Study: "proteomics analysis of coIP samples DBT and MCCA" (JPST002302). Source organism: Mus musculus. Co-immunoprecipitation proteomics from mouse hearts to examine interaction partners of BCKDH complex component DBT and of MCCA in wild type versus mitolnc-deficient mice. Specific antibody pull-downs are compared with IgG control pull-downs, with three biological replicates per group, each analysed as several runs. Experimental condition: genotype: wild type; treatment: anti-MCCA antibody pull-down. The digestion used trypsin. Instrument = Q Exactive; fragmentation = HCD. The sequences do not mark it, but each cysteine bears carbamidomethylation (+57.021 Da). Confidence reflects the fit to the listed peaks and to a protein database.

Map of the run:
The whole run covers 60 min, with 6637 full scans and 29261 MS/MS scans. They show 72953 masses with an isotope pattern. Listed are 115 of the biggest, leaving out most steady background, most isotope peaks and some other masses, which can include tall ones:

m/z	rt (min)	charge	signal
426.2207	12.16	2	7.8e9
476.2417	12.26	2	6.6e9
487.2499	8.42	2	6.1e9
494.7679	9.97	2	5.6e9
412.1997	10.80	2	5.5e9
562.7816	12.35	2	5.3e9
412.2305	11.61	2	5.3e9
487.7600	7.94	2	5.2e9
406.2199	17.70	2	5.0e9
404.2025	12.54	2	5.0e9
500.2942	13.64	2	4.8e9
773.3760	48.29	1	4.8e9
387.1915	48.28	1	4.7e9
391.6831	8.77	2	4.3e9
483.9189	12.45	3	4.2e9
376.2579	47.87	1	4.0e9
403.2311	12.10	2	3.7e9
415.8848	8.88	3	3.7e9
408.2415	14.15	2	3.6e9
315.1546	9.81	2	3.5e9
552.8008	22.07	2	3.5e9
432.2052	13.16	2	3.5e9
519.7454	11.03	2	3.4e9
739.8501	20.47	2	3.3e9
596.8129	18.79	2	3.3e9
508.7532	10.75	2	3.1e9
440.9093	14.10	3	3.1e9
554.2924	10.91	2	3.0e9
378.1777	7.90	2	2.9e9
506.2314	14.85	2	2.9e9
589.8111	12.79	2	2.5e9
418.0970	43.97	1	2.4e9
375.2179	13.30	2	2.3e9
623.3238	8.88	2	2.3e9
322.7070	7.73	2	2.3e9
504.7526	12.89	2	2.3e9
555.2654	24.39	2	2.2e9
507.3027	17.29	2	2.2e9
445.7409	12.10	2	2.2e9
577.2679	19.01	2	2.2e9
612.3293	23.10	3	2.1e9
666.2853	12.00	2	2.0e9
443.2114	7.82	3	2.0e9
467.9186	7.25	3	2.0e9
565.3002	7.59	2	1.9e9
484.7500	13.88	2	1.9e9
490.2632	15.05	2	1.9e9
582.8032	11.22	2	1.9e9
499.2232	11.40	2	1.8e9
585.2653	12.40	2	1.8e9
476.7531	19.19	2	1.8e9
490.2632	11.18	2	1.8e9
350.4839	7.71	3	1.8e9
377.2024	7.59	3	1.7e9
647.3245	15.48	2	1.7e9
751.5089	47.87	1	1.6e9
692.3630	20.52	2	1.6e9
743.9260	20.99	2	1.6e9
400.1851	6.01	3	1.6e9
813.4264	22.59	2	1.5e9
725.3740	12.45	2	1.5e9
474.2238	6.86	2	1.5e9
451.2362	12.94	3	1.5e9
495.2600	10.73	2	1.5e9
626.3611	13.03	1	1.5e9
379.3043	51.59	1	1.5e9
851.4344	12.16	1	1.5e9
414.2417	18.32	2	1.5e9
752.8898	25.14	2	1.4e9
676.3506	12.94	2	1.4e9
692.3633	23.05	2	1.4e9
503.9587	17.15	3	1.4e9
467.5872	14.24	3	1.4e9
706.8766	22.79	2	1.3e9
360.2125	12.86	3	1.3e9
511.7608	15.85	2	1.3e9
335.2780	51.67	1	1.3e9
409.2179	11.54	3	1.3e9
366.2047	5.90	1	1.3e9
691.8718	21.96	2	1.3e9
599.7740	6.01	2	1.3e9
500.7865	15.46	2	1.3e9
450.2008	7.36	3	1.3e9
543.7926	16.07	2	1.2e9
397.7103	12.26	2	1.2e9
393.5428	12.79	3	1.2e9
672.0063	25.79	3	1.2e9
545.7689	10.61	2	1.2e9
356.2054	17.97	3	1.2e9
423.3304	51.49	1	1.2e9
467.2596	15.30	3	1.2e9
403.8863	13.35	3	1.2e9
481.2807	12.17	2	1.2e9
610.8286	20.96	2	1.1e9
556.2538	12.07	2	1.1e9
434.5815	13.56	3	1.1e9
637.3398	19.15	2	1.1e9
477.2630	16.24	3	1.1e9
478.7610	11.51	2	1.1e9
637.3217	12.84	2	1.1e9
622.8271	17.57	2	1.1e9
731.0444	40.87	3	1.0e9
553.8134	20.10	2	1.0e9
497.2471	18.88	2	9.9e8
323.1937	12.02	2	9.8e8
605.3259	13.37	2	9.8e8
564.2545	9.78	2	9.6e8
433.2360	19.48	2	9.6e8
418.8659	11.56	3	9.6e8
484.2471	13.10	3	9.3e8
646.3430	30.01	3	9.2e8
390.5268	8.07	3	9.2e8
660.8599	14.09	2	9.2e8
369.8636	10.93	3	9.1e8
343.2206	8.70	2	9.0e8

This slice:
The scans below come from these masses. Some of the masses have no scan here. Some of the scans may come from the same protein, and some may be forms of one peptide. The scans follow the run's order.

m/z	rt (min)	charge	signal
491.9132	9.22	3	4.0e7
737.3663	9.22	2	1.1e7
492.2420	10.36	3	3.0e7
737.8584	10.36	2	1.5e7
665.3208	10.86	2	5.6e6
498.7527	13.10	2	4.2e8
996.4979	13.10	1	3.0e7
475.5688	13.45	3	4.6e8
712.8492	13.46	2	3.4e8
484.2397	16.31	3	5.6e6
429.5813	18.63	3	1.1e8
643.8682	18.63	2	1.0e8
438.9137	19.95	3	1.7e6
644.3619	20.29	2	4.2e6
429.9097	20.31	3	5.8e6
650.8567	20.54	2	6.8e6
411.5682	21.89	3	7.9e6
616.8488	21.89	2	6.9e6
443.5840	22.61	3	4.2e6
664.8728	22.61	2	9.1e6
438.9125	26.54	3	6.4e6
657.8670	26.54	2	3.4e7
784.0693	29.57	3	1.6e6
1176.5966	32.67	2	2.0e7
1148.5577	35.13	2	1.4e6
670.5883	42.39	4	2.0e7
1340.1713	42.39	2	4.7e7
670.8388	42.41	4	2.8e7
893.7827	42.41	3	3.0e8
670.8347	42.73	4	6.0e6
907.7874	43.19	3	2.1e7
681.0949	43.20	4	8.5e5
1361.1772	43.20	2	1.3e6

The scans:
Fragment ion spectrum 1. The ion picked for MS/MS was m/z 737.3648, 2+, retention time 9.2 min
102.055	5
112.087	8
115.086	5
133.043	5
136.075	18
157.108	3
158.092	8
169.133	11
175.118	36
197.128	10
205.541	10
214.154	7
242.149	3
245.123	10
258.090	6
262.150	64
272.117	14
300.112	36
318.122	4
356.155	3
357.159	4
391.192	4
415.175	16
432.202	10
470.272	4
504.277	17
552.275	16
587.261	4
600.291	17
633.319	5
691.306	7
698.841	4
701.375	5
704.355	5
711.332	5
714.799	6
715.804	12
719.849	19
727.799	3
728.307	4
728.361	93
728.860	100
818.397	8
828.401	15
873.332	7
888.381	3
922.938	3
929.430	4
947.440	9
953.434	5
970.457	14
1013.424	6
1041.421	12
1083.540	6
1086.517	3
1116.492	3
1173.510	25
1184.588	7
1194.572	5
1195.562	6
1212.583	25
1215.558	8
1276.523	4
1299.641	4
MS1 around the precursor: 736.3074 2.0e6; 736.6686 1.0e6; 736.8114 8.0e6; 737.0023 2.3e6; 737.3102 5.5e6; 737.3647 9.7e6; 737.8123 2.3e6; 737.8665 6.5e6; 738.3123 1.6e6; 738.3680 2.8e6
Fragment ions: 175.118: y(1) +R, 262.150: y(2) +S, 391.192: y(3) +E, 504.277: y(4) +L, 633.319: y(5) +E, 704.355: y(6) +A, 818.397: y(7) +N, 947.440: y(8) +E, 552.275: y(9)^2 +R, 242.149: b(2) +QL, 970.457: b(8), 1083.540: b(9) +L, 1212.583: b(10) +E, 157.108: y(1)-H2O, 158.092: y(1)-NH3, 245.123: y(2)-NH3, 929.430: y(8)-H2O, 1086.517: y(9)-NH3, 1215.558: y(10)-NH3, 953.434: b(8)-NH3, 1194.572: b(10)-H2O, 1195.562: b(10)-NH3, 214.154: a(2), 1184.588: a(10), 728.361: p-H2O^2, 728.860: p-NH3^2, 102.055: E immonium, 112.087: R-NH3 immonium
Proposed sequence: QLERENAELESR (prob. 99%)

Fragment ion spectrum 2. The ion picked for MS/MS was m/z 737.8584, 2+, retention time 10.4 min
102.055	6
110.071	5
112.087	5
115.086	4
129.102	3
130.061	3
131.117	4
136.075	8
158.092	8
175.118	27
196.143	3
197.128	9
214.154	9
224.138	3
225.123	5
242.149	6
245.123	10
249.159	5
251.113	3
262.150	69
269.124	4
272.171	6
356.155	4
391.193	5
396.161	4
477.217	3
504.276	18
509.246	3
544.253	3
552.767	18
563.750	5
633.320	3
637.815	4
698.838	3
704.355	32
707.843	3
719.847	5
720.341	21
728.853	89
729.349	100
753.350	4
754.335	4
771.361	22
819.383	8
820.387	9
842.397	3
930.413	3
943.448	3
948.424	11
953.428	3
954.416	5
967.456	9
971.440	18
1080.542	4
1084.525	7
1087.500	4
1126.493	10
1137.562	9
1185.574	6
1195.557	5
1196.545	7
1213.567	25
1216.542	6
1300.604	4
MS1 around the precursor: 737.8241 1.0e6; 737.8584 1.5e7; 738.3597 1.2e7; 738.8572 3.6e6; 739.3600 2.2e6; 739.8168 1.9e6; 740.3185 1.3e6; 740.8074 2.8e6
Relative to scan 1, the neutral mass is about 0.99 Da heavier. Shared peaks include scan 1's b(2), y(1), y(2), y(3), y(4), y(5) and y(6). Moved by the same mass: that scan's b(8) to 971.440, b(9) to 1084.525, b(10) to 1213.567, y(7) to 819.383, y(8) to 948.424.
Fragment ions: 175.118: y(1) +R, 262.150: y(2) +S, 391.193: y(3) +E, 504.276: y(4) +L, 633.320: y(5) +E, 704.355: y(6) +A, 819.383: y(7) +N(deam), 948.424: y(8) +E, 552.767: y(9)^2 +R, 242.149: b(2) +QL, 771.361: b(6), 842.397: b(7) +A, 971.440: b(8) +E, 1084.525: b(9) +L, 1213.567: b(10) +E, 1300.604: b(11) +S, 158.092: y(1)-NH3, 245.123: y(2)-NH3, 930.413: y(8)-H2O, 1087.500: y(9)-NH3, 544.253: y(9)-NH3^2, 1216.542: y(10)-NH3, 224.138: b(2)-H2O, 225.123: b(2)-NH3, 753.350: b(6)-H2O, 754.335: b(6)-NH3, 953.428: b(8)-H2O, 954.416: b(8)-NH3, 477.217: b(8)-H2O^2, 1195.557: b(10)-H2O, 1196.545: b(10)-NH3, 214.154: a(2), 943.448: a(8), 1185.574: a(10), 728.853: p-H2O^2, 729.349: p-NH3^2, 102.055: E immonium, 112.087: R-NH3 immonium
Proposed sequence: QLEREN(deam)AELESR (prob. 99%)

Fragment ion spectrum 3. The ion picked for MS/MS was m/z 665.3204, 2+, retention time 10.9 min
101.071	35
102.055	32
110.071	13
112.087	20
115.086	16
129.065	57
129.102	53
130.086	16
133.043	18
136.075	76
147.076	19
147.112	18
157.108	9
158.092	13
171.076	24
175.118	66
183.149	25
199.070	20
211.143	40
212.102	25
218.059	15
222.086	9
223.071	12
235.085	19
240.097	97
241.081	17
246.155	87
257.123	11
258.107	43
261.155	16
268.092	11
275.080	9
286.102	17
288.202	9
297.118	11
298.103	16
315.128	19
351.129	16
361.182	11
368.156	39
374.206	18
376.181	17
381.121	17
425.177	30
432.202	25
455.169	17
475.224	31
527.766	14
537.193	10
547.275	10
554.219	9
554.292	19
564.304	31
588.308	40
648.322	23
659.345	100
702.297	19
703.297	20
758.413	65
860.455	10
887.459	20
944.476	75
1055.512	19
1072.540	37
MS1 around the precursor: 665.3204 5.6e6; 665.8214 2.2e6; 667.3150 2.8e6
Fragment ions: 175.118: y(1) +R, 246.155: y(2) +A, 361.182: y(3) +D, 475.224: y(4) +N, 588.308: y(5) +L, 659.345: y(6) +A, 758.413: y(7) +V, 887.459: y(8) +E, 944.476: y(9) +G, 1072.540: y(10) +Q, 258.107: b(2) +EQ, 157.108: y(1)-H2O, 158.092: y(1)-NH3, 1055.512: y(10)-NH3, 527.766: y(10)-H2O^2, 240.097: b(2)-H2O, 241.081: b(2)-NH3, 368.156: b(3)-H2O, 425.177: b(4)-H2O, 554.219: b(5)-H2O, 102.055: a(1), 257.123: int. QQ, 297.118: int. QGE-H2O, 315.128: int. QGE, 101.071: Q immonium, 112.087: R-NH3 immonium
Proposed sequence: EQQGEVALNDAR (prob. 99%)

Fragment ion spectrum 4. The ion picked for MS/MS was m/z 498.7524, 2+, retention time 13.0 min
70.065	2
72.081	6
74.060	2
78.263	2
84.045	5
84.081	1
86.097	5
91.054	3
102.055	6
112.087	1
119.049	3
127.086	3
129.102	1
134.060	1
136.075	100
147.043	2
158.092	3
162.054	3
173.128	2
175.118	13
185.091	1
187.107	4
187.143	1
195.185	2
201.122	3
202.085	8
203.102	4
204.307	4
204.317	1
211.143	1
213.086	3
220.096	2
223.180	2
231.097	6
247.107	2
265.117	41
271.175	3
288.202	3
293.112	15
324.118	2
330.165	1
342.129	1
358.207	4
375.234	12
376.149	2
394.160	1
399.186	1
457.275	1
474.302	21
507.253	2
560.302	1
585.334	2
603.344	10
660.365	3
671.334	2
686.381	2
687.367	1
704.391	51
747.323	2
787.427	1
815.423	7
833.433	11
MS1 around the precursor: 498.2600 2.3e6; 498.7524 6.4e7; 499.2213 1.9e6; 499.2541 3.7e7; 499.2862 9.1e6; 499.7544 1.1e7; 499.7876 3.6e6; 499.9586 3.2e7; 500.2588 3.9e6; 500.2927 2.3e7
Fragment ions: 175.118: y(1) +R, 288.202: y(2) +L, 375.234: y(3) +S, 474.302: y(4) +V, 603.344: y(5) +E, 704.391: y(6) +T, 833.433: y(7) +E, 293.112: b(2) +YE, 394.160: b(3) +T, 158.092: y(1)-NH3, 271.175: y(2)-NH3, 358.207: y(3)-NH3, 457.275: y(4)-NH3, 585.334: y(5)-H2O, 686.381: y(6)-H2O, 687.367: y(6)-NH3, 815.423: y(7)-H2O, 376.149: b(3)-H2O, 265.117: a(2), 173.128: int. SL-CO, 187.107: int. VS, 201.122: int. SL, 203.102: int. ET-CO, 213.086: int. ET-H2O, 231.097: int. ET, 330.165: int. TEV, 72.081: V immonium, 74.060: T immonium, 84.045: E-H2O immonium, 86.097: L/I immonium, 102.055: E immonium, 112.087: R-NH3 immonium, 136.075: Y immonium
Proposed sequence: YETEVSLR (prob. 99%)

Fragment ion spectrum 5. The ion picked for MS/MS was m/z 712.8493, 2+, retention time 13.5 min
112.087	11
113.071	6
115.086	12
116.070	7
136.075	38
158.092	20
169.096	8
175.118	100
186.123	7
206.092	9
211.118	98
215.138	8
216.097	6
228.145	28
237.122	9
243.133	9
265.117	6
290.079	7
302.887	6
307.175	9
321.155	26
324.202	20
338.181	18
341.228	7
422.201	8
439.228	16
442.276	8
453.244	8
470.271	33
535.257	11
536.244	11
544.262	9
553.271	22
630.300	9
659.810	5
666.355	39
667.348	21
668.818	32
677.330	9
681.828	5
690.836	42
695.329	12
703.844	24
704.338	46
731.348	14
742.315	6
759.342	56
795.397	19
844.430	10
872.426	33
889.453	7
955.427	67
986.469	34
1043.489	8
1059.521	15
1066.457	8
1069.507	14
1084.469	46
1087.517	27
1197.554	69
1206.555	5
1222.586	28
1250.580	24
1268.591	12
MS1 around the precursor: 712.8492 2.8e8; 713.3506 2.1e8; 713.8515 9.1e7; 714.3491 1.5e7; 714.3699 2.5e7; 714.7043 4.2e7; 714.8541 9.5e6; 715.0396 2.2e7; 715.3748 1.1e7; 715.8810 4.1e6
Fragment ions: 175.118: y(1) +R, 338.181: y(2) +Y, 439.228: y(3) +T, 553.271: y(4) +N, 666.355: y(5) +I, 795.397: y(6) +E, 955.427: y(7) +C, 1084.469: y(8) +E, 1197.554: y(9) +L, 677.330: y(10)^2 +R, 228.145: b(2) +AR, 341.228: b(3) +L, 470.271: b(4) +E, 630.300: b(5) +C, 759.342: b(6) +E, 872.426: b(7) +I, 986.469: b(8) +N, 1087.517: b(9) +T, 544.262: b(9)^2, 1250.580: b(10) +Y, 158.092: y(1)-NH3, 321.155: y(2)-NH3, 422.201: y(3)-NH3, 535.257: y(4)-H2O, 536.244: y(4)-NH3, 1066.457: y(8)-H2O, 668.818: y(10)-NH3^2, 211.118: b(2)-NH3, 324.202: b(3)-NH3, 453.244: b(4)-NH3, 742.315: b(6)-NH3, 1069.507: b(9)-H2O, 442.276: a(4), 731.348: a(6), 844.430: a(7), 1059.521: a(9), 1222.586: a(10), 703.844: p-H2O^2, 704.338: p-NH3^2, 215.138: int. LE-CO, 216.097: int. NT, 237.122: int. TY-CO, 243.133: int. LE, 265.117: int. TY, 290.079: int. EC, 112.087: R-NH3 immonium, 136.075: Y immonium
Proposed sequence: ARLECEINTYR (prob. 99%)

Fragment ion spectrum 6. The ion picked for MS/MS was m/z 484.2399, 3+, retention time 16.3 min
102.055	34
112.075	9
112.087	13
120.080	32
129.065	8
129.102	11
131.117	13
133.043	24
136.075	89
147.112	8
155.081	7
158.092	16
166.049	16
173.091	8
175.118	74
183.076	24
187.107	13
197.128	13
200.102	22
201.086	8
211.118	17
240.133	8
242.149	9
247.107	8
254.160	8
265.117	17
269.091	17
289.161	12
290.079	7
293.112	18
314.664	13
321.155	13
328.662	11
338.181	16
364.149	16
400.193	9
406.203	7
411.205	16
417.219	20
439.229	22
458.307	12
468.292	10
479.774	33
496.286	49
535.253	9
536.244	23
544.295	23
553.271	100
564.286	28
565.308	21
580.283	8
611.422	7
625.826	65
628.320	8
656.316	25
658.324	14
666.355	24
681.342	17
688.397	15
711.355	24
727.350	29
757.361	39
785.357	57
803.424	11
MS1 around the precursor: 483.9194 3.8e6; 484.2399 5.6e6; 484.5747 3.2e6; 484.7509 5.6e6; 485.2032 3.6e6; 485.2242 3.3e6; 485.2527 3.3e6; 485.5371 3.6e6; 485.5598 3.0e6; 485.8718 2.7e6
Compared with scan 5, the neutral mass is about 26.01 Da heavier. The peaks in common include that scan's y(1), y(2), y(3), y(4) and y(5). Moved by the same mass: scan 5's b(2) to 254.160, b(4) to 496.286, b(5) to 656.316, b(6) to 785.357.
Fragment ions: 175.118: y(1) +R, 338.181: y(2) +Y, 439.229: y(3) +T, 553.271: y(4) +N, 666.355: y(5) +I, 254.160: b(2) +(+26)-AR, 496.286: b(4) +LE, 656.316: b(5) +C, 328.662: b(5)^2, 785.357: b(6) +E, 158.092: y(1)-NH3, 321.155: y(2)-NH3, 536.244: y(4)-NH3, 240.133: b(4)-NH3^2, 468.292: a(4), 628.320: a(5), 757.361: a(6), 247.107: int. TY-H2O, 265.117: int. TY, 290.079: int. EC, 102.055: E immonium, 112.087: R-NH3 immonium, 133.043: C(cam) immonium, 136.075: Y immonium
Proposed sequence: (+26)-ARLECEINTYR (prob. 80%)

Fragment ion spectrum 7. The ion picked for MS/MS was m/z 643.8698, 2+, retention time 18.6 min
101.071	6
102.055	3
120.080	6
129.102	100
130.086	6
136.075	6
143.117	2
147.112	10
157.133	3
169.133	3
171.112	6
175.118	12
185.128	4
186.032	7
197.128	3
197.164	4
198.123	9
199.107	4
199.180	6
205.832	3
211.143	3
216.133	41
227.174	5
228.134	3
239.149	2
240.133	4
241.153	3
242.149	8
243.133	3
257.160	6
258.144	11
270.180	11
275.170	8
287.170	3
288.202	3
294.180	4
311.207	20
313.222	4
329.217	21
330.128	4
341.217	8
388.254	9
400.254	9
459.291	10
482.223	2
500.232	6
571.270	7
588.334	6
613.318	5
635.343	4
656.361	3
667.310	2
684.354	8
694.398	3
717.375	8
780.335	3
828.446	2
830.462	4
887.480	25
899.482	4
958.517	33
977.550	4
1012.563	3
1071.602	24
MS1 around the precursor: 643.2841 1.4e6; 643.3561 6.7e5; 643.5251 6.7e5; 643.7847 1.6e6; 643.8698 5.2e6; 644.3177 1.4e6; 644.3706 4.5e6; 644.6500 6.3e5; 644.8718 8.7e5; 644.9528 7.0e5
Fragment ions: 147.112: y(1) +K, 275.170: y(2) +Q, 388.254: y(3) +L, 459.291: y(4) +A, 588.334: y(5) +E, 717.375: y(6) +E, 830.462: y(7) +L, 887.480: y(8) +G, 958.517: y(9) +A, 1071.602: y(10) +L, 216.133: b(2) +SK, 329.217: b(3) +L, 400.254: b(4) +A, 828.446: b(8), 899.482: b(9) +A, 1012.563: b(10) +L, 129.102: y(1)-H2O, 130.086: y(1)-NH3, 257.160: y(2)-H2O, 258.144: y(2)-NH3, 198.123: b(2)-H2O, 199.107: b(2)-NH3, 311.207: b(3)-H2O, 143.117: int. GL-CO, 157.133: int. LA-CO, 171.112: int. GL, 185.128: int. LA, 242.149: int. LQ, 243.133: int. LE, 313.222: int. KLA, 330.128: int. EEA, 101.071: Q immonium, 102.055: E immonium
Proposed sequence: SKLAGLEEALQK (prob. 99%)

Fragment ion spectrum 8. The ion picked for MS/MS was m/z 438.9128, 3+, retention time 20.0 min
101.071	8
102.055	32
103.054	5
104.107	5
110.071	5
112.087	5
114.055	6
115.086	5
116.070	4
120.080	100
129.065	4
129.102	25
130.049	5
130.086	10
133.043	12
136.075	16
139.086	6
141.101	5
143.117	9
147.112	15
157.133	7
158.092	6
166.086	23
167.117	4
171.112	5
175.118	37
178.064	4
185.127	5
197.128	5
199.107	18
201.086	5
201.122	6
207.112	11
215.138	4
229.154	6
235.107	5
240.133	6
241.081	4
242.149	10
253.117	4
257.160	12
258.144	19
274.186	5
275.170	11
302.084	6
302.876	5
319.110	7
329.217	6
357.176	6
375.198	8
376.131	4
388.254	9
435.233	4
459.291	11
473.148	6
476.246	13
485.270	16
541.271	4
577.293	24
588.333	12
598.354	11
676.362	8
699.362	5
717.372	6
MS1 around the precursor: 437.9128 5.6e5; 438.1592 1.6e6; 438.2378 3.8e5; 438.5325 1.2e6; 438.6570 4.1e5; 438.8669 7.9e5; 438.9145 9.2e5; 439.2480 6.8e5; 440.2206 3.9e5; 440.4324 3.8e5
Fragment ions: 147.112: y(1) +K, 275.170: y(2) +Q, 388.254: y(3) +L, 459.291: y(4) +A, 588.333: y(5) +E, 717.372: y(6) +E, 485.270: b(5), 598.354: b(6) +L, 129.102: y(1)-H2O, 130.086: y(1)-NH3, 257.160: y(2)-H2O, 258.144: y(2)-NH3, 699.362: y(6)-H2O, 114.055: b(2)-NH3^2, 329.217: a(3), 242.149: int. LAG, 101.071: Q immonium, 102.055: E immonium
Proposed sequence: (fo)-SKLAGLEEALQK (prob. 40%) or SK(fo)LAGLEEALQK (prob. 15%)
Too few site-determining ions to place the modification firmly.

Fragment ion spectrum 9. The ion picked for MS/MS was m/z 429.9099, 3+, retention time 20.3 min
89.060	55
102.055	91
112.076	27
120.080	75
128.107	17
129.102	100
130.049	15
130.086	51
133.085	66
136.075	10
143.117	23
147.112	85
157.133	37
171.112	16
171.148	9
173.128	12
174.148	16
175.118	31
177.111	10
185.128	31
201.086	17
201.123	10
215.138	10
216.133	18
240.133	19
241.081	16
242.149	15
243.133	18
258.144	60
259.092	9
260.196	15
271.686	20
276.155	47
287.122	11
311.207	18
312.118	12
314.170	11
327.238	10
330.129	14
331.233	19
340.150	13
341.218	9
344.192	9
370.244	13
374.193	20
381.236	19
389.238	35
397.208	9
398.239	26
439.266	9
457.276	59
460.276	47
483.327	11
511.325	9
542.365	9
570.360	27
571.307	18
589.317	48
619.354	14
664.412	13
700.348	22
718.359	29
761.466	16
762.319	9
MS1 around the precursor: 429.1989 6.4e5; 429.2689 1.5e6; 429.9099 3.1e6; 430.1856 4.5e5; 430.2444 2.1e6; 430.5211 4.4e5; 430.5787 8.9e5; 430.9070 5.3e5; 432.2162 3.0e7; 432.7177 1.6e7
Against scan 7, this peptide measures about 0.98 Da heavier. Shared peaks include that scan's b(2) and y(1). Shifted by that mass: that scan's y(2) to 276.155, y(3) to 389.238, y(4) to 460.276, y(5) to 589.317, y(6) to 718.359.
Fragment ions: 147.112: y(1) +K, 276.155: y(2) +Q(deam), 389.238: y(3) +L, 460.276: y(4) +A, 589.317: y(5) +E, 718.359: y(6) +E, 216.133: b(2) +SK, 457.276: b(5) +LAG, 570.360: b(6) +L, 571.307: b(11)^2, 129.102: y(1)-H2O, 130.086: y(1)-NH3, 258.144: y(2)-H2O, 700.348: y(6)-H2O, 311.207: b(3)-H2O, 439.266: b(5)-H2O, 542.365: a(6), 242.149: int. LAG, 312.118: int. EEA-H2O, 314.170: int. EAL, 330.129: int. EEA, 370.244: int. KLAG, 102.055: E immonium
Proposed sequence: SKLAGLEEALQ(deam)K (prob. 99%)

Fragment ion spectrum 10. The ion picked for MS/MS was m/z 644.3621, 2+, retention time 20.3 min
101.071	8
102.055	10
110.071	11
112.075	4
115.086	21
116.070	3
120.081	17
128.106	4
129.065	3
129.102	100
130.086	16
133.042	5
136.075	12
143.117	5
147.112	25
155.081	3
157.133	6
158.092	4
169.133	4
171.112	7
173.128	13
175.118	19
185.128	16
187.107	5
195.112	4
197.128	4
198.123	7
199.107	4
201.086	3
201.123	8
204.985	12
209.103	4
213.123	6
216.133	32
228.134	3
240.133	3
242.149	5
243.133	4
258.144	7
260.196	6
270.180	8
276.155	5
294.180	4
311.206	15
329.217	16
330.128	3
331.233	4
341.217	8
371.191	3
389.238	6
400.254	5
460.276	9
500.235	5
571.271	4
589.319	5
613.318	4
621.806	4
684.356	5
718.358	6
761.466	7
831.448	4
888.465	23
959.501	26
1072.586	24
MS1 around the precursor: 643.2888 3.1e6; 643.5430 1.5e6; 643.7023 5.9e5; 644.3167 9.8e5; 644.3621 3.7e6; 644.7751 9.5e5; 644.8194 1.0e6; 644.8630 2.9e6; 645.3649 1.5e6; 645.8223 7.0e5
Same neutral mass as scan 9, in a different charge state and at about the same time. Recurring here: scan 9's b(2), y(1), y(2), y(3), y(4), y(5) and y(6).
Fragment ions: 147.112: y(1) +K, 276.155: y(2) +Q(deam), 389.238: y(3) +L, 460.276: y(4) +A, 589.319: y(5) +E, 718.358: y(6) +E, 831.448: y(7) +L, 888.465: y(8) +G, 959.501: y(9) +A, 1072.586: y(10) +L, 216.133: b(2) +SK, 329.217: b(3) +L, 400.254: b(4) +A, 129.102: y(1)-H2O, 130.086: y(1)-NH3, 258.144: y(2)-H2O, 198.123: b(2)-H2O, 199.107: b(2)-NH3, 311.206: b(3)-H2O, 242.149: int. LAG, 330.128: int. EEA, 371.191: int. AGLE, 102.055: E immonium
Proposed sequence: SKLAGLEEALQ(deam)K (prob. 99%)

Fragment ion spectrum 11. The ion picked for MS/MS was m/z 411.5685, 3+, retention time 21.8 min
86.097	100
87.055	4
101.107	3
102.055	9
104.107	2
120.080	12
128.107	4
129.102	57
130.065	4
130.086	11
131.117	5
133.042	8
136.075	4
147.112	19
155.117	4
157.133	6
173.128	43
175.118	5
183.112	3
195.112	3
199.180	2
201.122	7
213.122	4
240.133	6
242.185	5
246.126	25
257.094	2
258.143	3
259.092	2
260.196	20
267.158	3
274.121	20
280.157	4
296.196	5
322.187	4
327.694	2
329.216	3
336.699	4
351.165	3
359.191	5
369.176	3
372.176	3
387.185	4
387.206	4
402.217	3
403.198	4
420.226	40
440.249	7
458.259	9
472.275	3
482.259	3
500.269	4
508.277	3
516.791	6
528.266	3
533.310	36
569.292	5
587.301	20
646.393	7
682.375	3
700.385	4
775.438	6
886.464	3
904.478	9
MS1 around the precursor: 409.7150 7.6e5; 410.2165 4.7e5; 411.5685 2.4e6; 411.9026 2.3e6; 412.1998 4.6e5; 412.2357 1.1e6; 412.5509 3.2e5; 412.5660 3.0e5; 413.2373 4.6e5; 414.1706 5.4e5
Fragment ions: 147.112: y(1) +K, 260.196: y(2) +L, 420.226: y(3) +C, 533.310: y(4) +I, 267.158: y(4)^2, 646.393: y(5) +L, 775.438: y(6) +E, 904.478: y(7) +E, 516.791: y(8)^2 +K, 201.122: b(2) +SL, 329.216: b(3) +K, 458.259: b(4) +E, 587.301: b(5) +E, 700.385: b(6) +L, 129.102: y(1)-H2O, 130.086: y(1)-NH3, 242.185: y(2)-H2O, 402.217: y(3)-H2O, 403.198: y(3)-NH3, 886.464: y(7)-H2O, 508.277: y(8)-NH3^2, 183.112: b(2)-H2O, 440.249: b(4)-H2O, 569.292: b(5)-H2O, 682.375: b(6)-H2O, 173.128: a(2), 240.133: int. KE-H2O, 246.126: int. IC-CO, 258.143: int. KE, 259.092: int. EE, 274.121: int. IC, 369.176: int. KEE-H2O, 372.176: int. EEL, 387.185: int. KEE, 387.206: int. LIC, 500.269: int. LKEE, 86.097: L/I immonium, 101.107: K immonium, 102.055: E immonium, 133.042: C(cam) immonium
Proposed sequence: SLKEELICLK (prob. 50%) or SLKEELLCLK (prob. 50%)
The sequence fits with Ile and with Leu.

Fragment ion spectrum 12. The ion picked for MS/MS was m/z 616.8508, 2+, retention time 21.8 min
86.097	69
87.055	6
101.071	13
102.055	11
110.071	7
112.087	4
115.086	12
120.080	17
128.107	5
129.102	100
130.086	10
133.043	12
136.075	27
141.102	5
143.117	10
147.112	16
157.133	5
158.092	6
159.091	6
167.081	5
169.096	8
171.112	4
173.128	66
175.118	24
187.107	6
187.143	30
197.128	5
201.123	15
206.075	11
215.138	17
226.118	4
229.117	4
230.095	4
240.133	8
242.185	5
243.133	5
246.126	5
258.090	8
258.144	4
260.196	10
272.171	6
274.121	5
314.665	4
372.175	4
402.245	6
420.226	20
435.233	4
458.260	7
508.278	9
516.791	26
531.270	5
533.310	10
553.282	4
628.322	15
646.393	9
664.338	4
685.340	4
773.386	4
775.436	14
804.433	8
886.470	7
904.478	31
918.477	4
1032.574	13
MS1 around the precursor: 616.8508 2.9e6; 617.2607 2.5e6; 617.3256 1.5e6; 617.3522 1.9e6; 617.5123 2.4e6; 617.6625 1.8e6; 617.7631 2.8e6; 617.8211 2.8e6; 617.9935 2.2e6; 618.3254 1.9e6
Fragment ions: 147.112: y(1) +K, 260.196: y(2) +L, 420.226: y(3) +C, 533.310: y(4) +I, 646.393: y(5) +L, 775.436: y(6) +E, 904.478: y(7) +E, 1032.574: y(8) +K, 516.791: y(8)^2, 201.123: b(2) +SL, 458.260: b(4) +KE, 129.102: y(1)-H2O, 130.086: y(1)-NH3, 242.185: y(2)-H2O, 886.470: y(7)-H2O, 508.278: y(8)-NH3^2, 173.128: a(2), 215.138: int. EL-CO, 240.133: int. KE-H2O, 243.133: int. EL, 246.126: int. IC-CO, 258.144: int. KE, 274.121: int. IC, 372.175: int. EEL, 86.097: L/I immonium, 102.055: E immonium, 133.043: C(cam) immonium
Proposed sequence: SLKEELICLK (prob. 50%) or SLKEELLCLK (prob. 50%)
The sequence fits with Ile and with Leu.

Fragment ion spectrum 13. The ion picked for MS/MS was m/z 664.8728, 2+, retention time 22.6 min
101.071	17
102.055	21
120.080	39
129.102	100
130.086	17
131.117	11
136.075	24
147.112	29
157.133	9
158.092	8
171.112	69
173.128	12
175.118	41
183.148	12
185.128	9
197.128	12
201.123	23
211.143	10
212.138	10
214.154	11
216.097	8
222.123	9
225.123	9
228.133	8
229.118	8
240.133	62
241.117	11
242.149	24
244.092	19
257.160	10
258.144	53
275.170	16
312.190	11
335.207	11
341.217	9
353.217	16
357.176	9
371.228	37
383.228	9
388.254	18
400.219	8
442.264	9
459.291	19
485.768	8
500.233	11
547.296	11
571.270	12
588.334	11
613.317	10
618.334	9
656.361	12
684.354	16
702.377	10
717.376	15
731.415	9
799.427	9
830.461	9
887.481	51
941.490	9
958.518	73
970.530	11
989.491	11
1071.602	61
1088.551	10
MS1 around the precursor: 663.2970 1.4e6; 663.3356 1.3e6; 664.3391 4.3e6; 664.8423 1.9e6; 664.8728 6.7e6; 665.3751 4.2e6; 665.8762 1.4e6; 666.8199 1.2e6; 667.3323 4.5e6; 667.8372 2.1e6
Relative to scan 7, the neutral mass is about 42.01 Da heavier. The peaks in common include that scan's y(3), y(4), y(5), y(6), y(7), y(8), y(9) and y(10). Moved by the same mass: scan 7's b(2) to 258.144, b(3) to 371.228, b(4) to 442.264, b(9) to 941.490.
Fragment ions: 147.112: y(1) +K, 275.170: y(2) +Q, 388.254: y(3) +L, 459.291: y(4) +A, 588.334: y(5) +E, 717.376: y(6) +E, 830.461: y(7) +L, 887.481: y(8) +G, 958.518: y(9) +A, 1071.602: y(10) +L, 258.144: b(2) +(ac)-SK, 371.228: b(3) +L, 442.264: b(4) +A, 941.490: b(9), 129.102: y(1)-H2O, 130.086: y(1)-NH3, 257.160: y(2)-H2O, 240.133: b(2)-H2O, 241.117: b(2)-NH3, 353.217: b(3)-H2O, 102.055: a(1), 656.361: p-NH3^2, 157.133: int. LA-CO, 171.112: int. GL, 185.128: int. LA, 214.154: int. LQ-CO, 242.149: int. LQ, 101.071: Q immonium
Proposed sequence: (ac)-SKLAGLEEALQK (prob. 85%) or SK(ac)LAGLEEALQK (prob. 5%)
Too few site-determining ions to place the modification firmly.

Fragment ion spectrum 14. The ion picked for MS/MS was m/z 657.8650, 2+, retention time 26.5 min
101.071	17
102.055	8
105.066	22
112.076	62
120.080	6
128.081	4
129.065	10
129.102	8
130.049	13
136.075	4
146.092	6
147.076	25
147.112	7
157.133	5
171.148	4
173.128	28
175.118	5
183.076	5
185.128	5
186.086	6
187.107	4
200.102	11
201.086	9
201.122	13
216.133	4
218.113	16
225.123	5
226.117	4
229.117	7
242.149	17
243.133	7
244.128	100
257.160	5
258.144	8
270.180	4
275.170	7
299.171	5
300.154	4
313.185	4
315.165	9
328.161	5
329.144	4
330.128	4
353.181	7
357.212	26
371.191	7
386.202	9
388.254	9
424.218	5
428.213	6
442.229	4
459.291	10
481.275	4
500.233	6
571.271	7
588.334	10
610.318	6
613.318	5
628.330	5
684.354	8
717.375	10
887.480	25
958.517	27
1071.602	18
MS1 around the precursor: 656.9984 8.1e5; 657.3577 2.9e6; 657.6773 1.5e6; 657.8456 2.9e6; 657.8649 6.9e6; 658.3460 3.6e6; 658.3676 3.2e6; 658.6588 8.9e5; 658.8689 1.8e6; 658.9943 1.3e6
Against scan 7, this peptide measures about 27.99 Da heavier. Recurring here: that scan's y(2), y(3), y(4), y(5), y(6), y(8), y(9) and y(10). Shifted by that mass: scan 7's b(2) to 244.128, b(3) to 357.212.
Fragment ions: 147.112: y(1) +K, 275.170: y(2) +Q, 388.254: y(3) +L, 459.291: y(4) +A, 588.334: y(5) +E, 717.375: y(6) +E, 887.480: y(8) +GL, 958.517: y(9) +A, 1071.602: y(10) +L, 244.128: b(2) +SK(fo), 357.212: b(3) +L, 129.102: y(1)-H2O, 257.160: y(2)-H2O, 258.144: y(2)-NH3, 226.117: b(2)-H2O, 216.133: a(2), 242.149: int. LAG, 300.154: int. GLE, 313.185: int. ALQ, 330.128: int. EEA, 371.191: int. AGLE, 442.229: int. EALQ, 101.071: Q immonium, 102.055: E immonium
Proposed sequence: SK(fo)LAGLEEALQK (prob. 85%)

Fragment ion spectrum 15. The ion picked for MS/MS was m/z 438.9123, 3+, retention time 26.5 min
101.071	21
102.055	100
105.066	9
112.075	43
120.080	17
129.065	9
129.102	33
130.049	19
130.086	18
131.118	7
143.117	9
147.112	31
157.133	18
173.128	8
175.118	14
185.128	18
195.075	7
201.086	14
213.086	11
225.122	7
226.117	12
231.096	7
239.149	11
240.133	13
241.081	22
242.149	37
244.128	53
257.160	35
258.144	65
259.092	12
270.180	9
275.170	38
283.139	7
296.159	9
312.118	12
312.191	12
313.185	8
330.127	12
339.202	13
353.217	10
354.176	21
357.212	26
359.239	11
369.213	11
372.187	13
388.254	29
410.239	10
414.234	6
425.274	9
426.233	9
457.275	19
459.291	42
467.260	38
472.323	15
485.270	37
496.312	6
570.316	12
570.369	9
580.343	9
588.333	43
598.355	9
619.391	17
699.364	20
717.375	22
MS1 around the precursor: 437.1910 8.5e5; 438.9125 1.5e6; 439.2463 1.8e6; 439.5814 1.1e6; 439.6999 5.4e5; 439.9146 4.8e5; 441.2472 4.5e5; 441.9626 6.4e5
Same neutral mass as scan 14, at another charge and at about the same time. A modification may sit on another residue here, which would move the fragments between the two sites. Recurring here: that scan's b(2), b(3), y(1), y(2), y(3), y(4), y(5) and y(6).
Fragment ions: 147.112: y(1) +K, 275.170: y(2) +Q, 388.254: y(3) +L, 459.291: y(4) +A, 588.333: y(5) +E, 717.375: y(6) +E, 244.128: b(2) +(fo)-SK, 357.212: b(3) +L, 485.270: b(5) +AG, 598.355: b(6) +L, 129.102: y(1)-H2O, 130.086: y(1)-NH3, 257.160: y(2)-H2O, 258.144: y(2)-NH3, 699.364: y(6)-H2O, 226.117: b(2)-H2O, 339.202: b(3)-H2O, 410.239: b(4)-H2O, 467.260: b(5)-H2O, 580.343: b(6)-H2O, 457.275: a(5), 129.065: int. AG, 157.133: int. LA-CO, 185.128: int. LA, 201.086: int. EA, 231.096: int. EE-CO, 241.081: int. EE-H2O, 242.149: int. LQ, 259.092: int. EE, 312.118: int. EEA-H2O, 313.185: int. ALQ, 330.127: int. EEA, 101.071: Q immonium, 102.055: E immonium
Proposed sequence: (fo)-SKLAGLEEALQK (prob. 70%) or SK(fo)LAGLEEALQK (prob. 15%)
Too few site-determining ions to place the modification firmly.

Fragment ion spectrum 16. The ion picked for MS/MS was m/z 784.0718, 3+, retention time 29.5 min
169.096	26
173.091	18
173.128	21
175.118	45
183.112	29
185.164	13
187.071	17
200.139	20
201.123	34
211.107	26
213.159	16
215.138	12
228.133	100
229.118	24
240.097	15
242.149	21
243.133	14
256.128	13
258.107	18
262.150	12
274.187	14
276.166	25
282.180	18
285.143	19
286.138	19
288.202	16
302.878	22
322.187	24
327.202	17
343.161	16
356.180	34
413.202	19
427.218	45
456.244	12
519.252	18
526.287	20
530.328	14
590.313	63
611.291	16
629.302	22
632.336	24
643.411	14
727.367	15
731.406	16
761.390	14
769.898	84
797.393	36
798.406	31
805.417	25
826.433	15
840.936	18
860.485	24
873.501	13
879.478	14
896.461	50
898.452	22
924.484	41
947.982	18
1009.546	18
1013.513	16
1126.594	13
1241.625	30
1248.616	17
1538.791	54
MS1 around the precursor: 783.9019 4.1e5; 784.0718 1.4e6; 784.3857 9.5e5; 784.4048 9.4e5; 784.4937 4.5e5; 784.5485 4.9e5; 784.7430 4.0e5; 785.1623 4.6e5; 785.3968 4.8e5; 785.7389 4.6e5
Fragment ions: 175.118: y(1) +R, 1538.791: y(13), 769.898: y(13)^2, 805.417: y(14)^2 +A, 840.936: y(15)^2 +A, 898.452: y(16)^2 +D, 947.982: y(17)^2 +V, 228.133: b(2) +LN, 327.202: b(3) +V, 456.244: b(4) +E, 761.390: y(13)-NH3^2, 211.107: b(2)-NH3, 200.139: a(2), 258.107: int. DAA, 286.138: int. VDA, 343.161: int. NVE
Proposed sequence: LNVEVDAAPPVDLN(-nh3)KILEDM(ox)R (prob. 30%)

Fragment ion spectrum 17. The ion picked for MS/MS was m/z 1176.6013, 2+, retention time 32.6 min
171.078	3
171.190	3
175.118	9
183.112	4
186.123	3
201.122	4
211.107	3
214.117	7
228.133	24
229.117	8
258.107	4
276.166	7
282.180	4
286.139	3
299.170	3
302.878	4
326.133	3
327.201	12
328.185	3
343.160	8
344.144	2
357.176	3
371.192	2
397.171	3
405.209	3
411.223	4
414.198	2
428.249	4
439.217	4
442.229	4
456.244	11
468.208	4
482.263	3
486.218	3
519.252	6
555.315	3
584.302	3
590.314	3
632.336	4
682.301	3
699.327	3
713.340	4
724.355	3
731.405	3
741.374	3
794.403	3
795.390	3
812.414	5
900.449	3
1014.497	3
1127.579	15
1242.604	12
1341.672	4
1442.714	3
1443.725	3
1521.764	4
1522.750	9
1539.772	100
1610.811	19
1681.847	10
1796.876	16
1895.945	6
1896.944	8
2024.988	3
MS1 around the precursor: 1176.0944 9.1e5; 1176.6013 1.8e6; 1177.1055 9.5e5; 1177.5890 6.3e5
Fragment ions: 175.118: y(1) +R, 1896.944: y(17), 228.133: b(2) +LN, 327.201: b(3) +V, 456.244: b(4) +E, 555.315: b(5) +V, 741.374: b(7) +DA, 812.414: b(8) +A, 211.107: b(2)-NH3, 439.217: b(4)-NH3, 724.355: b(7)-NH3, 794.403: b(8)-H2O, 795.390: b(8)-NH3, 428.249: a(4), 258.107: int. DAA, 286.139: int. VDA, 326.133: int. EVD-H2O, 328.185: int. VEV, 343.160: int. NVE, 344.144: int. EVD, 357.176: int. VDAA, 442.229: int. NVEV
Proposed sequence: LNVEVDAAPPVDLN(deam)KILEDMR (prob. 40%)

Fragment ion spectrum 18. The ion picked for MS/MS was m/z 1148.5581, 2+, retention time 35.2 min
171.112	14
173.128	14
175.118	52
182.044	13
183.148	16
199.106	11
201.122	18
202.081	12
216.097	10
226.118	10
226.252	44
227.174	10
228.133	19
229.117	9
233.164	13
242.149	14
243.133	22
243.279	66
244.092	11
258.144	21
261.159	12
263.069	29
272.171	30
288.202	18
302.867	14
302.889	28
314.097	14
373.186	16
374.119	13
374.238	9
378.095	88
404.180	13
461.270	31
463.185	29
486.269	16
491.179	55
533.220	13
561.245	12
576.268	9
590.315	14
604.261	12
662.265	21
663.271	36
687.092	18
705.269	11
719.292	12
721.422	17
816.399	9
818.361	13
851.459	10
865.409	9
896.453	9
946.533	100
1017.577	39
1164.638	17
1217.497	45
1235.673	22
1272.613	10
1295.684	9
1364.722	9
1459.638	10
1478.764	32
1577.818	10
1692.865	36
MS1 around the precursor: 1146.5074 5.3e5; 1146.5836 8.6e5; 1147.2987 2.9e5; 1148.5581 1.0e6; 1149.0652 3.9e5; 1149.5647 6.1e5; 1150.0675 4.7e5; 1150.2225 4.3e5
Fragment ions: 374.238: y(3) +VQK, 461.270: y(4) +S, 721.422: y(6) +FL, 946.533: y(8) +PQ, 1017.577: y(9) +A, 1164.638: y(10) +F, 1235.673: y(11) +A, 1364.722: y(12) +E, 1478.764: y(13) +N, 1577.818: y(14) +V, 1692.865: y(15) +D, 263.069: b(2) +DM(ox), 378.095: b(3) +D, 491.179: b(4) +L, 604.261: b(5) +I, 719.292: b(6) +D, 818.361: b(7) +V, 258.144: y(2)-NH3, 314.097: b(3)-CH4SO, 463.185: a(4), 576.268: a(5), 173.128: int. LS-CO, 201.122: int. LS, 216.097: int. NE-CO, 226.118: int. PQ, 227.174: int. LI, 228.133: int. VQ, 229.117: int. DL, 233.164: int. FL-CO, 244.092: int. NE, 261.159: int. FL, 373.186: int. PQF, 486.269: int. PQFL
Proposed sequence: DM(ox)DLIDVNEAFAPQFLSVQK (prob. 99%)

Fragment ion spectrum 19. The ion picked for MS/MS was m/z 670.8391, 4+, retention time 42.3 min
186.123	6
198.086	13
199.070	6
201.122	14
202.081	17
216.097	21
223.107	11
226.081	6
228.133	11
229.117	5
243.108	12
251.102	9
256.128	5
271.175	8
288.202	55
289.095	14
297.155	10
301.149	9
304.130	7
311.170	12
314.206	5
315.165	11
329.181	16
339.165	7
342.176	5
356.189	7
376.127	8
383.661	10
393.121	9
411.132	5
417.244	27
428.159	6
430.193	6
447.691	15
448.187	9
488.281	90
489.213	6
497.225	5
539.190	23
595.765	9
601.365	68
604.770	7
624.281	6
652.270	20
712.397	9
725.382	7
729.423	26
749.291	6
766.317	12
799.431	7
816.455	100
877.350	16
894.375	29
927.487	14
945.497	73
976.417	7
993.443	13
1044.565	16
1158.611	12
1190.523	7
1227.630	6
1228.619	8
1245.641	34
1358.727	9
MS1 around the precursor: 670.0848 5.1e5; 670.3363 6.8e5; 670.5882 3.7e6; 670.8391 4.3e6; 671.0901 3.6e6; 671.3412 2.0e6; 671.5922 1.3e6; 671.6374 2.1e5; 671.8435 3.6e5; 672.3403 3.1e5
Fragment ions: 288.202: y(2) +IR, 417.244: y(3) +E, 488.281: y(4) +A, 601.365: y(5) +L, 729.423: y(6) +Q, 816.455: y(7) +S, 945.497: y(8) +E, 1044.565: y(9) +V, 1158.611: y(10) +N, 1245.641: y(11) +S, 1358.727: y(12) +I, 251.102: b(2) +YS, 411.132: b(3) +C, 539.190: b(4) +Q, 652.270: b(5) +L, 766.317: b(6) +N, 894.375: b(7) +Q, 993.443: b(8) +V, 271.175: y(2)-NH3, 712.397: y(6)-NH3, 799.431: y(7)-NH3, 927.487: y(8)-H2O, 1227.630: y(11)-H2O, 1228.619: y(11)-NH3, 393.121: b(3)-H2O, 749.291: b(6)-NH3, 877.350: b(7)-NH3, 976.417: b(8)-NH3, 1190.523: b(10)-H2O, 223.107: a(2), 624.281: a(5), 198.086: int. QS-H2O, 201.122: int. SL, 202.081: int. SN, 216.097: int. QS, 228.133: int. LN, 229.117: int. VE, 243.108: int. NQ, 289.095: int. CQ, 297.155: int. VQS-H2O, 301.149: int. SNV, 311.170: int. QSL-H2O, 314.206: int. SLI, 315.165: int. VQS, 329.181: int. QSL, 342.176: int. NQV, 356.189: int. QLN, 376.127: int. SCQ, 430.193: int. SNVE, 489.213: int. SCQL
Proposed sequence: YSCQLNQVQSLISNVESQLAEIR picked at isotope +1 (prob. 99%)

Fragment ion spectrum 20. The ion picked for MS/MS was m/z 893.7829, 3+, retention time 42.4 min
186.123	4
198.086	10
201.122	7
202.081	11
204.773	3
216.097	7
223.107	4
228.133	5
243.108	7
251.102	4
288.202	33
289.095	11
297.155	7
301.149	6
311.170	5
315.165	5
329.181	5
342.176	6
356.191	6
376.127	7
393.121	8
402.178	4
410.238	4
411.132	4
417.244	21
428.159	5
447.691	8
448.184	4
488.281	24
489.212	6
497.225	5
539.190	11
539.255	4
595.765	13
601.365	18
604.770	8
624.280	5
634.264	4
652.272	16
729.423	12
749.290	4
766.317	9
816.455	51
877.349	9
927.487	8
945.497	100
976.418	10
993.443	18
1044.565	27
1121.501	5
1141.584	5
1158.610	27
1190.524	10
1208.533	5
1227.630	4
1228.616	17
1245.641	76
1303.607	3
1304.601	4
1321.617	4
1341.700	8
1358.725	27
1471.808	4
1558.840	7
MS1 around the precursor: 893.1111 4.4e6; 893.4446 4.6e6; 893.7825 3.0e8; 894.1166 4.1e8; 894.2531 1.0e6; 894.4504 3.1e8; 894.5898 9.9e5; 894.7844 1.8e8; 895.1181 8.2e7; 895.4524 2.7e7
Fragment ions: 288.202: y(2) +IR, 417.244: y(3) +E, 488.281: y(4) +A, 601.365: y(5) +L, 729.423: y(6) +Q, 816.455: y(7) +S, 945.497: y(8) +E, 1044.565: y(9) +V, 1158.610: y(10) +N, 1245.641: y(11) +S, 1358.725: y(12) +I, 1471.808: y(13) +L, 1558.840: y(14) +S, 251.102: b(2) +YS, 411.132: b(3) +C, 539.190: b(4) +Q, 652.272: b(5) +L, 766.317: b(6) +N, 993.443: b(8) +QV, 1121.501: b(9) +Q, 1208.533: b(10) +S, 1321.617: b(11) +L, 927.487: y(8)-H2O, 1141.584: y(10)-NH3, 1227.630: y(11)-H2O, 1228.616: y(11)-NH3, 1341.700: y(12)-NH3, 393.121: b(3)-H2O, 634.264: b(5)-H2O, 749.290: b(6)-NH3, 877.349: b(7)-NH3, 976.418: b(8)-NH3, 1190.524: b(10)-H2O, 1303.607: b(11)-H2O, 1304.601: b(11)-NH3, 223.107: a(2), 624.280: a(5), 198.086: int. QS-H2O, 201.122: int. SL, 202.081: int. SN, 216.097: int. QS, 228.133: int. LN, 243.108: int. NQ, 289.095: int. CQ, 297.155: int. VQS-H2O, 301.149: int. SNV, 311.170: int. QSL-H2O, 315.165: int. VQS, 329.181: int. QSL, 342.176: int. NQV, 356.191: int. QLN, 376.127: int. SCQ, 402.178: int. CQL, 489.212: int. SCQL
Proposed sequence: YSCQLNQVQSLISNVESQLAEIR (prob. 99%)

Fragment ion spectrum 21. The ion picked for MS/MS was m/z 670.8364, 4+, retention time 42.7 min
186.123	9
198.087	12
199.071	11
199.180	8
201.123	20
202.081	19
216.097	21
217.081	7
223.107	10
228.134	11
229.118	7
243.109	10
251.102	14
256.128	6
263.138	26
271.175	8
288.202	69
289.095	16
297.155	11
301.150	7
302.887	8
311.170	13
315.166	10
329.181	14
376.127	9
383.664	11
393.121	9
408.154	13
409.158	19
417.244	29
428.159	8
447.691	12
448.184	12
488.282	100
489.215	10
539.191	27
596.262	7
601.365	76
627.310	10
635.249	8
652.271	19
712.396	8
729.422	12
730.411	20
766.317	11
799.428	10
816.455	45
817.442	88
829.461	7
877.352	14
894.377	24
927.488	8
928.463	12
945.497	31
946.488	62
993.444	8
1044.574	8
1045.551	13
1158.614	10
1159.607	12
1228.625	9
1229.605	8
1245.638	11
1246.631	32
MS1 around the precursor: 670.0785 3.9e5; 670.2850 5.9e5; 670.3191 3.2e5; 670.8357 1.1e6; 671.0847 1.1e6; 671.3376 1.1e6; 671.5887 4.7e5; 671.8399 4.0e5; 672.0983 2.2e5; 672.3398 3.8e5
Fragment ions: 288.202: y(2) +IR, 417.244: y(3) +E, 488.282: y(4) +A, 601.365: y(5) +L, 729.422: y(6) +Q, 816.455: y(7) +S, 945.497: y(8) +E, 1044.574: y(9) +V, 1246.631: y(11) +SN(deam), 251.102: b(2) +YS, 539.191: b(4) +CQ, 652.271: b(5) +L, 766.317: b(6) +N, 894.377: b(7) +Q, 993.444: b(8) +V, 271.175: y(2)-NH3, 712.396: y(6)-NH3, 799.428: y(7)-NH3, 927.488: y(8)-H2O, 928.463: y(8)-NH3, 1228.625: y(11)-H2O, 1229.605: y(11)-NH3, 393.121: b(3)-H2O, 635.249: b(5)-NH3, 877.352: b(7)-NH3, 223.107: a(2), 198.087: int. QS-H2O, 199.071: int. ES-H2O, 201.123: int. SL, 216.097: int. QS, 217.081: int. ES, 228.134: int. LN, 229.118: int. VE, 243.109: int. NQ, 289.095: int. CQ, 297.155: int. VQS-H2O, 311.170: int. QSL-H2O, 315.166: int. VQS, 329.181: int. QSL, 376.127: int. SCQ, 489.215: int. SCQL
Proposed sequence: YSCQLNQVQSLISN(deam)VESQLAEIR (prob. 30%) or YSCQLNQVQSLISNVESQLAEIR picked at isotope +1 (prob. 25%) or YSCQLNQVQSLISNVESQ(deam)LAEIR (prob. 20%) or YSCQLNQVQ(deam)SLISNVESQLAEIR (prob. 15%)

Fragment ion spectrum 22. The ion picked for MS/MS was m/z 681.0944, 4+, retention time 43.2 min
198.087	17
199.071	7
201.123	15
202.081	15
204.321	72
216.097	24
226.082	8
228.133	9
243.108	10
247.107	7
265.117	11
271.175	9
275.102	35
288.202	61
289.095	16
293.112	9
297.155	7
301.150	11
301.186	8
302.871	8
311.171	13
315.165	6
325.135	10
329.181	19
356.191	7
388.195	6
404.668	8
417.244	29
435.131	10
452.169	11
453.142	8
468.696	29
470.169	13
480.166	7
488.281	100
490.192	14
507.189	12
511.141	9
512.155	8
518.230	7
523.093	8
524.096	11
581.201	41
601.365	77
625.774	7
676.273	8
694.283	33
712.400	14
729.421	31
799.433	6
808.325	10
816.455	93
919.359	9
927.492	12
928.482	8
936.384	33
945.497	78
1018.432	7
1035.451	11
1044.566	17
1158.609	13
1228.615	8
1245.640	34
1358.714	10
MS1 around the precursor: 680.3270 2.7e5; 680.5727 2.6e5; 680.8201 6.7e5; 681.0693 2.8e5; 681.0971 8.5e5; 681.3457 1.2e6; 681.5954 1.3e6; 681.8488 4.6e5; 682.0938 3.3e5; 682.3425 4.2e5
Compared with scan 20, the neutral mass is about 42.02 Da heavier. Shared peaks include scan 20's y(5), y(6), y(7), y(8), y(9), y(10), y(11) and y(12). Moved by the same mass: that scan's b(3) to 453.142, b(4) to 581.201, b(5) to 694.283, b(6) to 808.325, b(8) to 1035.451.
Fragment ions: 288.202: y(2) +IR, 417.244: y(3) +E, 488.281: y(4) +A, 601.365: y(5) +L, 301.186: y(5)^2, 729.421: y(6) +Q, 816.455: y(7) +S, 945.497: y(8) +E, 1044.566: y(9) +V, 1158.609: y(10) +N, 1245.640: y(11) +S, 1358.714: y(12) +I, 293.112: b(2) +(ac)-YS, 453.142: b(3) +C, 581.201: b(4) +Q, 694.283: b(5) +L, 808.325: b(6) +N, 936.384: b(7) +Q, 1035.451: b(8) +V, 271.175: y(2)-NH3, 712.400: y(6)-NH3, 799.433: y(7)-NH3, 927.492: y(8)-H2O, 1228.615: y(11)-NH3, 275.102: b(2)-H2O, 435.131: b(3)-H2O, 676.273: b(5)-H2O, 919.359: b(7)-NH3, 1018.432: b(8)-NH3, 265.117: a(2), 198.087: int. QS-H2O, 201.123: int. SL, 202.081: int. SN, 216.097: int. QS, 228.133: int. LN, 243.108: int. NQ, 289.095: int. CQ, 297.155: int. VQS-H2O, 301.150: int. SNV, 311.171: int. QSL-H2O, 315.165: int. VQS, 329.181: int. QSL, 356.191: int. QLN
Proposed sequence: (ac)-YSCQLNQVQSLISNVESQLAEIR (prob. 85%)

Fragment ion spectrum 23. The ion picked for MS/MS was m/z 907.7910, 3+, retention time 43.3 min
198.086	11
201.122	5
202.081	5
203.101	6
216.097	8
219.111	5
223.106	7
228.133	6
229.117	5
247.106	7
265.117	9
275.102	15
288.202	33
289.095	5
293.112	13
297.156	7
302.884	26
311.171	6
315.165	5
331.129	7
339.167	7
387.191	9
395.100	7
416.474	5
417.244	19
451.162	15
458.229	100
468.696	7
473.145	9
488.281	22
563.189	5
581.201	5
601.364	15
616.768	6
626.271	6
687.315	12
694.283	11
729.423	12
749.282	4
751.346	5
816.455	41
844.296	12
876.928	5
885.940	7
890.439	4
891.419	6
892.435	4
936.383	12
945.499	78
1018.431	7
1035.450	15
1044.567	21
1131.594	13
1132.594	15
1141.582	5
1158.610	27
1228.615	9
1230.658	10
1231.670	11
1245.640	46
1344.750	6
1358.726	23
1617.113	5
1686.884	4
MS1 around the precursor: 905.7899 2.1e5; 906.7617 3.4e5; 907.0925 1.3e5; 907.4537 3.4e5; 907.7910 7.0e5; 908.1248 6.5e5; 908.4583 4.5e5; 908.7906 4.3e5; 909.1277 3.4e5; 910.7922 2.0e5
The same neutral mass as scan 22, at another charge and at about the same time. Recurring here: scan 22's y(5), y(6), y(7), y(8), y(9), y(10), y(11) and y(12).
Fragment ions: 288.202: y(2) +IR, 417.244: y(3) +E, 488.281: y(4) +A, 601.364: y(5) +L, 729.423: y(6) +Q, 816.455: y(7) +S, 945.499: y(8) +E, 1044.567: y(9) +V, 1158.610: y(10) +N, 1245.640: y(11) +S, 1358.726: y(12) +I, 1686.884: y(15) +QSL, 293.112: b(2) +(ac)-YS, 581.201: b(4) +CQ, 694.283: b(5) +L, 936.383: b(7) +NQ, 1035.450: b(8) +V, 1141.582: y(10)-NH3, 1228.615: y(11)-NH3, 275.102: b(2)-H2O, 563.189: b(4)-H2O, 1018.431: b(8)-NH3, 265.117: a(2), 198.086: int. QS-H2O, 201.122: int. SL, 202.081: int. SN, 216.097: int. QS, 228.133: int. LN, 229.117: int. VE, 289.095: int. CQ, 297.156: int. VQS-H2O, 315.165: int. VQS
Proposed sequence: (ac)-YSCQLNQVQSLISNVESQLAEIR (prob. 75%)

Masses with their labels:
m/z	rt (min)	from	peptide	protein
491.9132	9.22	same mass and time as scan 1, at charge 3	QLERENAELESR	-
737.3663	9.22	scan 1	QLERENAELESR	-
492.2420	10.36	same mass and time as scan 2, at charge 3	QLEREN(deam)AELESR	-
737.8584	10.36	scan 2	QLEREN(deam)AELESR	-
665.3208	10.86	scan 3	EQQGEVALNDAR	-
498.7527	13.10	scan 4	YETEVSLR	-
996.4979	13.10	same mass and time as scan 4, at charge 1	YETEVSLR	-
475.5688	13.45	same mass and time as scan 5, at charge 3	ARLECEINTYR	-
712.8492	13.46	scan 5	ARLECEINTYR	-
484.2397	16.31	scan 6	(+26)-ARLECEINTYR (uncertain)	-
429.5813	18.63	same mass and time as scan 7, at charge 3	SKLAGLEEALQK	-
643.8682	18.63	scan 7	SKLAGLEEALQK	-
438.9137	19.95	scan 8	(fo)-SKLAGLEEALQK (only a guess)	-
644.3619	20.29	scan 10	SKLAGLEEALQ(deam)K	-
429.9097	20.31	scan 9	SKLAGLEEALQ(deam)K	-
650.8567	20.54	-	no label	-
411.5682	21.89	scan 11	SLKEELICLK (I or L uncertain)	-
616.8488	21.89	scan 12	SLKEELICLK (I or L uncertain)	-
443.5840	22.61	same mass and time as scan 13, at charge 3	(ac)-SKLAGLEEALQK (site uncertain)	-
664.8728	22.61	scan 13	(ac)-SKLAGLEEALQK (site uncertain)	-
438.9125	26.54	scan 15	(fo)-SKLAGLEEALQK (site uncertain)	-
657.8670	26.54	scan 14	SK(fo)LAGLEEALQK	-
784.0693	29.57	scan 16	LNVEVDAAPPVDLN(-nh3)KILEDM(ox)R (only a guess)	-
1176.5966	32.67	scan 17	LNVEVDAAPPVDLN(deam)KILEDMR (only a guess)	-
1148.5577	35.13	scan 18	DM(ox)DLIDVNEAFAPQFLSVQK	Acaa2
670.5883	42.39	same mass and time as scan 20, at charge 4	YSCQLNQVQSLISNVESQLAEIR	-
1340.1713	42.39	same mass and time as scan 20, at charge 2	YSCQLNQVQSLISNVESQLAEIR	-
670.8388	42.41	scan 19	YSCQLNQVQSLISNVESQLAEIR picked at isotope +1	-
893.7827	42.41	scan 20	YSCQLNQVQSLISNVESQLAEIR	-
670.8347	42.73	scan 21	YSCQLNQVQSLISN(deam)VESQLAEIR (modification uncertain)	-
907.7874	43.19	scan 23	(ac)-YSCQLNQVQSLISNVESQLAEIR (uncertain)	-
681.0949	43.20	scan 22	(ac)-YSCQLNQVQSLISNVESQLAEIR	-
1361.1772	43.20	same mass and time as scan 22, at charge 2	(ac)-YSCQLNQVQSLISNVESQLAEIR	-